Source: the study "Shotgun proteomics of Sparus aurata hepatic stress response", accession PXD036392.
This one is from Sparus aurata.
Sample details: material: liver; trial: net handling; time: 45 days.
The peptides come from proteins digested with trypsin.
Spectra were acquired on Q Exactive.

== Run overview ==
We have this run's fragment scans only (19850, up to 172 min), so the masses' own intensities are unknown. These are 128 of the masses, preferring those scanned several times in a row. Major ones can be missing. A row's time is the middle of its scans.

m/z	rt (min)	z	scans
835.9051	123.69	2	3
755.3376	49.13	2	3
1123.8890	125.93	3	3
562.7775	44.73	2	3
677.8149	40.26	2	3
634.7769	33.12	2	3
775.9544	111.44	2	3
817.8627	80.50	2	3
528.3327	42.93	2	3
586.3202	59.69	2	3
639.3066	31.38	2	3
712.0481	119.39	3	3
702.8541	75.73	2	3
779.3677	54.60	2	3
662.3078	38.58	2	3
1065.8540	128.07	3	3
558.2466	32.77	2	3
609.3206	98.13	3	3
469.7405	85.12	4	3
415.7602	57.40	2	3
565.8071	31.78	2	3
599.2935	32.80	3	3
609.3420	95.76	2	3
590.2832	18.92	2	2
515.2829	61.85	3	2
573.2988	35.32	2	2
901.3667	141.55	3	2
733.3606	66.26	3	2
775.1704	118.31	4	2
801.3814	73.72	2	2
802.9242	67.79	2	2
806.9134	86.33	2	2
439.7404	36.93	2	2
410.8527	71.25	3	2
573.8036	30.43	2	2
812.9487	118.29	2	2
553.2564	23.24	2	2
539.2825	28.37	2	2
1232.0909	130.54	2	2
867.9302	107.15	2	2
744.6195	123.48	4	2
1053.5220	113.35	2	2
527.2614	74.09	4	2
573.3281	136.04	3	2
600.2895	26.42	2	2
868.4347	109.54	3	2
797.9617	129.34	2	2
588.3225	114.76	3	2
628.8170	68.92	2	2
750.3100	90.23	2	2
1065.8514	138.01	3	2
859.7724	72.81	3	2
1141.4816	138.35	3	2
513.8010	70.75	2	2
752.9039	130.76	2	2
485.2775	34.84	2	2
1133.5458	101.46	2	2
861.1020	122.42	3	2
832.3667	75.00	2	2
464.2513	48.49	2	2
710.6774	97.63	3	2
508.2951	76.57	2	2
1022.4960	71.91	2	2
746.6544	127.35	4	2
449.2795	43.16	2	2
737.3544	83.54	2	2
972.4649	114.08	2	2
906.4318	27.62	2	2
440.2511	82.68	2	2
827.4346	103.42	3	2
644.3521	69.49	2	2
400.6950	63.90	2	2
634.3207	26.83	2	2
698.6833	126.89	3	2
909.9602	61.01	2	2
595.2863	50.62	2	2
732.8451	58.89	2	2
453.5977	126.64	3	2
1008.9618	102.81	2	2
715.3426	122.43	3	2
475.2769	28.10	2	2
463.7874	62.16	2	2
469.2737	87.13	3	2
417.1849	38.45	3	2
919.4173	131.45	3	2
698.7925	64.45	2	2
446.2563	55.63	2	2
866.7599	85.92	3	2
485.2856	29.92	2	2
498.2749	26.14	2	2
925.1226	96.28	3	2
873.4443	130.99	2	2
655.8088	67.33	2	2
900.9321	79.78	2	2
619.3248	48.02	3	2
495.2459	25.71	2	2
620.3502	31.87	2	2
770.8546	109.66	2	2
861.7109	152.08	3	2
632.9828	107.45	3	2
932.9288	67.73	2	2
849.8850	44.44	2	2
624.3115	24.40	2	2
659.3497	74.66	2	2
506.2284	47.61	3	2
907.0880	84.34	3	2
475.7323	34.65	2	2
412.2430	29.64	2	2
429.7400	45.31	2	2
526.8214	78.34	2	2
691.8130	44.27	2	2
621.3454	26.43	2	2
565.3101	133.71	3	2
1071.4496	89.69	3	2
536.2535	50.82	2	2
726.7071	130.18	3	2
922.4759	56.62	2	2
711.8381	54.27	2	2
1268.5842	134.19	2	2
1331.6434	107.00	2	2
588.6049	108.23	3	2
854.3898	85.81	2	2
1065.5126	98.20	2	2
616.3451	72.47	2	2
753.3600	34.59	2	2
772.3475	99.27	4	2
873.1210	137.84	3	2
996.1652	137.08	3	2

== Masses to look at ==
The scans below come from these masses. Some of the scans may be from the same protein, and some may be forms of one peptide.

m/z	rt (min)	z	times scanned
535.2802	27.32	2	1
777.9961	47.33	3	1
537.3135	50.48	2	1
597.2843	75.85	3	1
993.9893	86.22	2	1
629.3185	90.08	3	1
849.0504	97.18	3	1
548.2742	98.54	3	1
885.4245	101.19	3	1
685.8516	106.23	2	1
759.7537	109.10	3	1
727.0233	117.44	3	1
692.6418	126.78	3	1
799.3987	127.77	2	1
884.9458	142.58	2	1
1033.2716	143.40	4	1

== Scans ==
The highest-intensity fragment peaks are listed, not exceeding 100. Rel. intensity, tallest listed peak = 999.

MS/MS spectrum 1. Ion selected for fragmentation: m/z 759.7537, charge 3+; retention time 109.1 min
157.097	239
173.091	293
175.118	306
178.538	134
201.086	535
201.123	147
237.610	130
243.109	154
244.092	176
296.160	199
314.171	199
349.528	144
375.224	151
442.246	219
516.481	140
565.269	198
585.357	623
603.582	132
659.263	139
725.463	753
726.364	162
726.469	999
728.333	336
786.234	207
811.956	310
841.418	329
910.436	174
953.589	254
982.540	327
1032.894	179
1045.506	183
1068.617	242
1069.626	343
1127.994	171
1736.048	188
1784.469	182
Matched peaks: 375.224 y3, 585.357 y5, 811.956 y15 2+, 982.540 y18 2+, 201.086 b2, 314.171 b3, 296.160 b3-H2O, 173.091 a2
Ranking:
- EALVNQGDSLVDRPVVPLLDK - highly likely
Source protein: Cytochrome P450, family 2, subfamily P, polypeptide 6 (LOC115591593, A0A671V956)

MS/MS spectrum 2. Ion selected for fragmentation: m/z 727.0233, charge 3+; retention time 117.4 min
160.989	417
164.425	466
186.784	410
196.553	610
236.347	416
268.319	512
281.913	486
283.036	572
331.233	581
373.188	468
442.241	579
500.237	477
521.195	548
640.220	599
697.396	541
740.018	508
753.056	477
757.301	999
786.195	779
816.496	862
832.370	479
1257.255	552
Matched peaks: 331.233 y3, 816.496 y8, 757.301 b6, 640.220 b5-H2O, 373.188 internal AGPF
Ranking:
- EHMMEVYETNVAGPFILAK - about even
Source protein: Zgc:158868 (zgc:158868, A0A671Y4L5), if the peptide is right

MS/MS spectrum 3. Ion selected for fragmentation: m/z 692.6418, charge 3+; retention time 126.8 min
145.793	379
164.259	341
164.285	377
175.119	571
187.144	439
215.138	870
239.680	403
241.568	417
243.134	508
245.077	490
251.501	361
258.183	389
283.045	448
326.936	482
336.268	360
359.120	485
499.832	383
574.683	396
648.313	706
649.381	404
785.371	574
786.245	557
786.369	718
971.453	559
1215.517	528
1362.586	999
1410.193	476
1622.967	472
Matched peaks: 175.119 y1, 648.313 y5, 785.371 y6, 971.453 y7, 1215.517 y9, 1362.586 y10, 243.134 b2, 215.138 a2, 245.077 internal ED, 359.120 internal DEN
Ranking:
- IEDENIFEDWHNMVER - highly likely
Source protein: Zgc:154075 (zgc:154075, A0A671TKZ0)

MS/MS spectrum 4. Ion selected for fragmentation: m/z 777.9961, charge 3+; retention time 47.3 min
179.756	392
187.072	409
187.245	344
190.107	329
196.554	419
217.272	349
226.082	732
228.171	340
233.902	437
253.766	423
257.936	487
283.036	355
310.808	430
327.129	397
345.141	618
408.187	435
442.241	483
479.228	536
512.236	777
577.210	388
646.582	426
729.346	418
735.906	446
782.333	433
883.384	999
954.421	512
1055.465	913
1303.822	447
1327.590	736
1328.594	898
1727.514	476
Matched peaks: 408.187 y3, 479.228 y4, 782.333 y7, 883.384 y8, 954.421 y9, 1055.465 y10, 345.141 b3, 226.082 b2-H2O, 327.129 b3-H2O
Ranking:
- [+42.0106]-SNTDEGSVATDSATATDSTAC[+57.0215]TK - highly likely
Source protein: Caspase-6 (CASP6, A0A671WS89)

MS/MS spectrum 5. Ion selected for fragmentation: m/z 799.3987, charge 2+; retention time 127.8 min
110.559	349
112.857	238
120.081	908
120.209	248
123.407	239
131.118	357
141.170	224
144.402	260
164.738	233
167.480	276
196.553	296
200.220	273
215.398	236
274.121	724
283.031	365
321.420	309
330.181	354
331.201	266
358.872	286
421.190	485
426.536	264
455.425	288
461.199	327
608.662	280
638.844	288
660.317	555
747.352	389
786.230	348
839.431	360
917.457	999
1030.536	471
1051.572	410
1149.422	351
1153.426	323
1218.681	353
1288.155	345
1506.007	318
Matched peaks: 660.317 y6, 747.352 y7, 917.457 y9, 1030.536 y10, 274.121 b2, 421.190 b3, 120.081 imm. F
Ranking:
- LC[+57.0215]FFLGLSPSAEEK - highly likely
Source protein: Sulfotransferase (LOC115584909, A0A671VJY2)

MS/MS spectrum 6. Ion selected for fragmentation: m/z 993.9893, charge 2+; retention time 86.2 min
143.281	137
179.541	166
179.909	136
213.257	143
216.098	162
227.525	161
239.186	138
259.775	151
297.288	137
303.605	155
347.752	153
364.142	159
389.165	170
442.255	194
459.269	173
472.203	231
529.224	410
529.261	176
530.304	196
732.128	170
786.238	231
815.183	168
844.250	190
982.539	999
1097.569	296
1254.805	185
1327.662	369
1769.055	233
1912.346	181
Matched peaks: 530.304 y4, 472.203 b4, 529.224 b5
Ranking:
- LQDDGKDLQQC[+57.0215]RVQQR - about even
Source protein: a variant or close relative of Exocyst complex component (EXOC6B, A0A671VBK1), if the peptide is right

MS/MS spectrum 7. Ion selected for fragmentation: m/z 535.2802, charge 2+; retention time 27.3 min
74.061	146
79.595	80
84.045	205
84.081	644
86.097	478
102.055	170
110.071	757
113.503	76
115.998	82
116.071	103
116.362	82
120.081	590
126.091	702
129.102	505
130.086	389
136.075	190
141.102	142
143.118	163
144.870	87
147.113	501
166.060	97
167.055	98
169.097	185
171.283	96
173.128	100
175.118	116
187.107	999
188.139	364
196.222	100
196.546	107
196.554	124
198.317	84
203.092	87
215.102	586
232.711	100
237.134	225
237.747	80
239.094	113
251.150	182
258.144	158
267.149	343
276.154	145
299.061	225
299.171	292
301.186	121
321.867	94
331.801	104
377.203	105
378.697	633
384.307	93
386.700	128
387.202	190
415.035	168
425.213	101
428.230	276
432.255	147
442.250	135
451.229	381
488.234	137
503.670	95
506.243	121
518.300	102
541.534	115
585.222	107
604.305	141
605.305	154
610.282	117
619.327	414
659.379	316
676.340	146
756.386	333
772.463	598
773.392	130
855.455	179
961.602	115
Matched peaks: 147.113 y1, 276.154 y2, 377.203 y3, 506.243 y4, 619.327 y5, 756.386 y6, 378.697 y6 2+, 855.455 y7, 428.230 y7 2+, 215.102 b2, 451.229 b4, 129.102 y1-H2O, 130.086 y1-NH3, 258.144 y2-H2O, 488.234 y4-H2O, 187.107 a2, 74.061 imm. T, 84.045 imm. E-H2O, 84.081 imm. K-NH3, 86.097 imm. L/I, 102.055 imm. E, 110.071 imm. H
Ranking:
- DVVHIETEK - almost certain
Source protein: Protein disulfide-isomerase A5 (PDIA5, A0A671XHK1)

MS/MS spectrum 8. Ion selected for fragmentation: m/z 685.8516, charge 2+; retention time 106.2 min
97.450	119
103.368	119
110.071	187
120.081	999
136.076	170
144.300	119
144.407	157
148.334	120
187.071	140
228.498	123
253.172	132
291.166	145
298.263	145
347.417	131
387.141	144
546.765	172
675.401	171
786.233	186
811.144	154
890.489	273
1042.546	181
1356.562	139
Matched peaks: 291.166 y3, 675.401 y7, 890.489 y9, 187.071 b2, 120.081 imm. F
Ranking:
- EGFFTNGLTLGSK - highly likely
Source protein: Profilin (pfn2, A0A671Z4F9)

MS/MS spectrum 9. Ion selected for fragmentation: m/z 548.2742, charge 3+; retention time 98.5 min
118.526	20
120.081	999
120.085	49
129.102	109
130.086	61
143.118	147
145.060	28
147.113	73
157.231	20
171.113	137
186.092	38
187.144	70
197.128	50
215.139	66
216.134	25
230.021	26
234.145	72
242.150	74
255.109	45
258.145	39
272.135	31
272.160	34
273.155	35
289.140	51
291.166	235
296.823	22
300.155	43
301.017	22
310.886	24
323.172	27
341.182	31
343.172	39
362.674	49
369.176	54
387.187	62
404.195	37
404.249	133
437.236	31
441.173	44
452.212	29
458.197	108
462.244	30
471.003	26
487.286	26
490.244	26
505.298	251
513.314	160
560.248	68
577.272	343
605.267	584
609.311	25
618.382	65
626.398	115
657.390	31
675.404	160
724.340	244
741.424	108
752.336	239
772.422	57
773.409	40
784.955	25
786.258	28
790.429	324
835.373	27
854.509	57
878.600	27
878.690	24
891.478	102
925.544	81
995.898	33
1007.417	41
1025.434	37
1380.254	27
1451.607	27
Matched peaks: 147.113 y1, 234.145 y2, 291.166 y3, 404.249 y4, 505.298 y5, 618.382 y6, 675.404 y7, 790.429 y8, 891.478 y9, 272.135 b2, 458.197 b4, 605.267 b5, 752.336 b6, 1025.434 b9, 129.102 y1-H2O, 130.086 y1-NH3, 216.134 y2-H2O, 273.155 y3-H2O, 487.286 y5-H2O, 657.390 y7-H2O, 772.422 y8-H2O, 773.409 y8-NH3, 437.236 y9-H2O 2+, 255.109 b2-NH3, 441.173 b4-NH3, 835.373 b7-H2O, 1007.417 b9-H2O, 577.272 a5, 724.340 a6, 143.118 internal GL-CO, 145.060 internal GS, 171.113 internal GL, 187.144 internal LT-CO, 197.128 internal LT-H2O, 215.139 internal LT, 258.145 internal LGS, 272.160 internal GLT, 343.172 internal REG, 387.187 internal TN[+0.9840]GL, 490.244 internal REGF, 120.081 imm. F
Ranking:
- DREGFFTN[+0.9840]GLTLGSK - almost certain
Source protein: Profilin (pfn2, A0A671Z4F9)

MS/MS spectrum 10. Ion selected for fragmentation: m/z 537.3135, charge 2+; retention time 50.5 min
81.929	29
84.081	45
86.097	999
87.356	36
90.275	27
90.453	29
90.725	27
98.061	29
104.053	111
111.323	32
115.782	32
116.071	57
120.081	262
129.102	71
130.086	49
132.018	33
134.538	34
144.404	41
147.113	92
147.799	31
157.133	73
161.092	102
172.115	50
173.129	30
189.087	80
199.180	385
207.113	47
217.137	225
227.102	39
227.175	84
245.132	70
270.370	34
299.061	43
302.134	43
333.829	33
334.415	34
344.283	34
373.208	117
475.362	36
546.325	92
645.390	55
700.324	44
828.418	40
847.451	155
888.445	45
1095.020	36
Matched peaks: 147.113 y1, 546.325 y5, 645.390 y6, 847.451 y8, 227.175 b2, 129.102 y1-H2O, 130.086 y1-NH3, 199.180 a2, 302.134 internal SDV, 84.081 imm. K-NH3, 86.097 imm. L/I
Ranking:
- LLSDVAQTVK - highly likely
Source protein: Protein disulfide-isomerase A5 (PDIA5, A0A671XHK1)

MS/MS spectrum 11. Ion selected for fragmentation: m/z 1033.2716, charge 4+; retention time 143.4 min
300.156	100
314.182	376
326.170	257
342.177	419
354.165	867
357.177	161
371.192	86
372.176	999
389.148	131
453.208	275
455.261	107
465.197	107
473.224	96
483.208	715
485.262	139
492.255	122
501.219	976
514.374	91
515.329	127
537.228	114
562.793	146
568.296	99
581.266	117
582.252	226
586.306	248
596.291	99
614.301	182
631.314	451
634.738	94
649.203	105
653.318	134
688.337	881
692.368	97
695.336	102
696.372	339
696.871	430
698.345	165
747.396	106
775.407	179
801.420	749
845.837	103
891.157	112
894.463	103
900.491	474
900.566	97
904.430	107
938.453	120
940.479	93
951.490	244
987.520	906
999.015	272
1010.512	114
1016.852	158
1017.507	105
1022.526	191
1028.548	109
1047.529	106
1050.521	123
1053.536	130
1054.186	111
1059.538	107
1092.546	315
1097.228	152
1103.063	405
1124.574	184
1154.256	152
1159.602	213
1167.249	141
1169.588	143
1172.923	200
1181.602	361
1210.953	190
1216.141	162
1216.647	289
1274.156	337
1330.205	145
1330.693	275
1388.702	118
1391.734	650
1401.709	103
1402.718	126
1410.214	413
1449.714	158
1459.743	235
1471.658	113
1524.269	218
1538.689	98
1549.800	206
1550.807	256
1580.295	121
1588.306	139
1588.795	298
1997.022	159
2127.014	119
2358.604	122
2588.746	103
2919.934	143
Matched peaks: 631.314 y6, 688.337 y7, 801.420 y8, 900.491 y9, 987.520 y10, 1124.574 y11, 562.793 y11 2+, 1181.602 y12, 1391.734 y14, 696.372 y14 2+, 1549.800 y16, 775.407 y16 2+, 1997.022 y20, 999.015 y20 2+, 1103.063 y22 2+, 1159.602 y23 2+, 1216.141 y24 2+, 1330.205 y26 2+, 1410.214 y27 2+, 940.479 y27 3+, 1459.743 y28 2+, 1524.269 y29 2+, 1588.306 y30 2+, 1172.923 y34 3+, 372.176 b3, 501.219 b4, 614.301 b5, 1471.658 b13, 1167.249 b33 3+, 485.262 y10-H2O 2+, 1401.709 y27-NH3 2+, 354.165 b3-H2O, 483.208 b4-H2O, 596.291 b5-H2O, 653.318 b6-H2O, 938.453 b9-NH3, 473.224 a4, 586.306 a5, 300.156 internal EIG, 342.177 internal IGGN, 357.177 internal QEV, 371.192 internal LQE, 389.148 internal EVC[+57.0215], 492.255 internal PLGHS, 696.871 y14 2+ M+1, 1216.647 y24 2+ M+1, 1550.807 y16 M+1, 1588.795 y30 2+ M+1
Ranking:
- ELEEIGGNLQEVC[+57.0215]LDLLHATAFQGTPLGHSVLGPSSNAR - almost certain
Source protein: Mitochondrial-processing peptidase subunit beta (UQCRC1, A0A671VLZ9)

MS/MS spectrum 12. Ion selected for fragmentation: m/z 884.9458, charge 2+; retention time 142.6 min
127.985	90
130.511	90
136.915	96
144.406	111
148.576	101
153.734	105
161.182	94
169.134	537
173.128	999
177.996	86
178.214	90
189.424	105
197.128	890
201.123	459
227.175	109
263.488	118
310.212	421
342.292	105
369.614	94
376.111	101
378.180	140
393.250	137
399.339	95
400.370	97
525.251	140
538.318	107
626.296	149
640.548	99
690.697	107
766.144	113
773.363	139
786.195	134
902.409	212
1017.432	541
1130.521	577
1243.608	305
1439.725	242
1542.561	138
Matched peaks: 378.180 y3, 525.251 y4, 626.296 y5, 773.363 y6, 902.409 y7, 1017.432 y8, 1130.521 y9, 1243.608 y10, 1439.725 y12, 201.123 b2, 173.128 a2, 169.134 internal PV-CO, 197.128 internal PV, 227.175 internal IL, 310.212 internal PVI
Ranking:
- SLEPVILDEFTFC[+57.0215]AK - almost certain
Source protein: Cytochrome P450, family 2, subfamily P, polypeptide 6 (LOC115591593, A0A671V956)

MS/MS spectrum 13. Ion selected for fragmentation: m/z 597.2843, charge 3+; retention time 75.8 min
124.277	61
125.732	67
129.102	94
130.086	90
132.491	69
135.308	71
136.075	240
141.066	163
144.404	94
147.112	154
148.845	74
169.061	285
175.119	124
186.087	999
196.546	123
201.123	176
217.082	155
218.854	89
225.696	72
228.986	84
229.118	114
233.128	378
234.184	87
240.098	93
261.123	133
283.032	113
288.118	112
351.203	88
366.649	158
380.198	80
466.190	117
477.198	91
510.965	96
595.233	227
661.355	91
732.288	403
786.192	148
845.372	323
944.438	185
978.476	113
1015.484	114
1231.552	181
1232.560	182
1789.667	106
Matched peaks: 175.119 y1, 466.190 y3, 595.233 y4, 732.288 y5, 366.649 y5 2+, 845.372 y6, 944.438 y7, 1015.484 y8, 1231.552 y10, 186.087 b2, 169.061 b2-NH3, 217.082 internal TD, 233.128 internal PY-CO, 261.123 internal PY, 288.118 internal TDA, 477.198 internal PYTD, 136.075 imm. Y, 1232.560 y10 M+1
Ranking:
- ANLPYTDAVIHEC[+57.0215]MR - almost certain
Source protein: Cytochrome P450, family 2, subfamily P, polypeptide 6 (LOC115591593, A0A671V956)

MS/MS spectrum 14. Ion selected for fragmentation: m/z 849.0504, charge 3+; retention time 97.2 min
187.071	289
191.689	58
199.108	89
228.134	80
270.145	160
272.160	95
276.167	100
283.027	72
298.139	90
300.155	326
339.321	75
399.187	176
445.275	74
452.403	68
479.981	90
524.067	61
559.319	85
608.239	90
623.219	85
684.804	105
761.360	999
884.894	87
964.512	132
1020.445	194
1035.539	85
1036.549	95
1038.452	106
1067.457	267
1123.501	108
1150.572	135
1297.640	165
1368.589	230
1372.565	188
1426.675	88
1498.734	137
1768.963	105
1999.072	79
Matched peaks: 276.167 y2, 761.360 y7, 1020.445 y10, 1368.589 y13, 684.804 y13 2+, 884.894 y17 2+, 1038.452 y19 2+, 1123.501 y21 2+, 187.071 b2, 300.155 b3, 272.160 a3, 608.239 internal PNHGSD
Ranking:
- GEILGC[+57.0215]FGLTEPNHGSDPAGMETR - highly likely
Source protein: Glutaryl-CoA dehydrogenase, mitochondrial (GCDH, A0A671Y435)

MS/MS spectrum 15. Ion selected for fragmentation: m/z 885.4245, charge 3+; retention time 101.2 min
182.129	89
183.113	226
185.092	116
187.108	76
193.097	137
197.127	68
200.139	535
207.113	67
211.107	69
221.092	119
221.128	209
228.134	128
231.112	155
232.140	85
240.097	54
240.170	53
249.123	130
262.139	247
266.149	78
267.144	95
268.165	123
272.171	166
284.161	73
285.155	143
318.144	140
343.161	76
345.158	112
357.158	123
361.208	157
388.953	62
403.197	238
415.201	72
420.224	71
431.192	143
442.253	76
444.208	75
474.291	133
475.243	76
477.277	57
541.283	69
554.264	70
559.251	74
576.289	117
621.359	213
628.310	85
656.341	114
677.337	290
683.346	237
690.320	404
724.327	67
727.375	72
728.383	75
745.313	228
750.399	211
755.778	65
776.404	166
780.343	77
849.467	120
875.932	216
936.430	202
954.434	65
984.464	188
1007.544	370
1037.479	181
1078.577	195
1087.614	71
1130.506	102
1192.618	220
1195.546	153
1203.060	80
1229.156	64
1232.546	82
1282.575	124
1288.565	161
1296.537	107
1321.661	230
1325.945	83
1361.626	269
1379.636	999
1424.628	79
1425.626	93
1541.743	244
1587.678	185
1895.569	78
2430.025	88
Matched peaks: 232.140 y2, 475.243 y4, 576.289 y5, 677.337 y6, 776.404 y7, 936.430 y8, 1037.479 y9, 1195.546 y11, 1282.575 y12, 1379.636 y13, 690.320 y13 2+, 187.108 b2, 284.161 b3, 656.341 b6, 727.375 b7, 1361.626 y13-H2O, 266.149 b3-H2O, 343.161 internal PSGT, 345.158 internal C[+57.0215]LA, 357.158 internal PVC[+57.0215], 444.208 internal PSGTT, 541.283 internal PVC[+57.0215]LA, 628.310 internal PVC[+57.0215]LAS
Ranking:
- VSPVC[+57.0215]LASSSTSVPSGTTC[+57.0215]VTTGWGR - almost certain
Source protein: chymotrypsin (CHTRI, Q0GYP6)

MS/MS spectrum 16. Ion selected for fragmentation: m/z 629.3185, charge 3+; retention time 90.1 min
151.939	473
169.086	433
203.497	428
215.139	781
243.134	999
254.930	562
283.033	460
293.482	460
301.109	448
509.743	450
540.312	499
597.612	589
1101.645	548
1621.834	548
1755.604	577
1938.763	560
Matched peaks: 509.743 y8 2+, 243.134 b2, 215.139 a2
Ranking:
- ELLNRIEDFQQHSEK - about even
Source protein: [histone H3]-trimethyl-L-lysine(4) demethylase (KDM5B, A0A671V5N1), if the peptide is right

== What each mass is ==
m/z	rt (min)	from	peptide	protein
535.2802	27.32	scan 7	DVVHIETEK	PDIA5
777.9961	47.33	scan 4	[+42.0106]-SNTDEGSVATDSATATDSTAC[+57.0215]TK	CASP6
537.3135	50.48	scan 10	LLSDVAQTVK	PDIA5
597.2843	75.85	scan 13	ANLPYTDAVIHEC[+57.0215]MR	Cytochrome P450, family 2, subfamily P, polypeptide 6 (A0A671V956)
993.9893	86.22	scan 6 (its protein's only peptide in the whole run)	LQDDGKDLQQC[+57.0215]RVQQR (uncertain)	a variant or close relative of EXOC6B, if the peptide is right (rests on one peptide)
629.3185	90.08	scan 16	ELLNRIEDFQQHSEK (uncertain)	KDM5B, if the peptide is right
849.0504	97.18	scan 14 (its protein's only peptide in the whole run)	GEILGC[+57.0215]FGLTEPNHGSDPAGMETR	GCDH (rests on one peptide)
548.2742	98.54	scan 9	DREGFFTN[+0.9840]GLTLGSK	pfn2
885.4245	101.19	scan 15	VSPVC[+57.0215]LASSSTSVPSGTTC[+57.0215]VTTGWGR	CHTRI
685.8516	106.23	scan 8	EGFFTNGLTLGSK	pfn2
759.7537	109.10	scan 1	EALVNQGDSLVDRPVVPLLDK	Cytochrome P450, family 2, subfamily P, polypeptide 6 (A0A671V956)
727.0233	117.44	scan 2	EHMMEVYETNVAGPFILAK (uncertain)	Zgc:158868 (A0A671Y4L5), if the peptide is right
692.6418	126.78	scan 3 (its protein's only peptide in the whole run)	IEDENIFEDWHNMVER	Zgc:154075 (A0A671TKZ0) (rests on one peptide)
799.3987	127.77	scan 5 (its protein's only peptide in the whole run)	LC[+57.0215]FFLGLSPSAEEK	Sulfotransferase (A0A671VJY2) (rests on one peptide)
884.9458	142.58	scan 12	SLEPVILDEFTFC[+57.0215]AK	Cytochrome P450, family 2, subfamily P, polypeptide 6 (A0A671V956)
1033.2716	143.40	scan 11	ELEEIGGNLQEVC[+57.0215]LDLLHATAFQGTPLGHSVLGPSSNAR	UQCRC1

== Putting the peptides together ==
- Scans 1, 12 and 13: 3 peptides of Cytochrome P450, family 2, subfamily P, polypeptide 6 (LOC115591593, A0A671V956). These scans cover residues 124-144, 179-193 and 382-396 of its 527 residues.
- Scans 7 and 10: 2 peptides of Protein disulfide-isomerase A5 (PDIA5, A0A671XHK1). These scans cover residues 99-108 and 185-193 of its 553 residues.
- Scans 8 and 9: 2 peptides of Profilin (pfn2, A0A671Z4F9). These scans cover residues 54-68 of its 139 residues.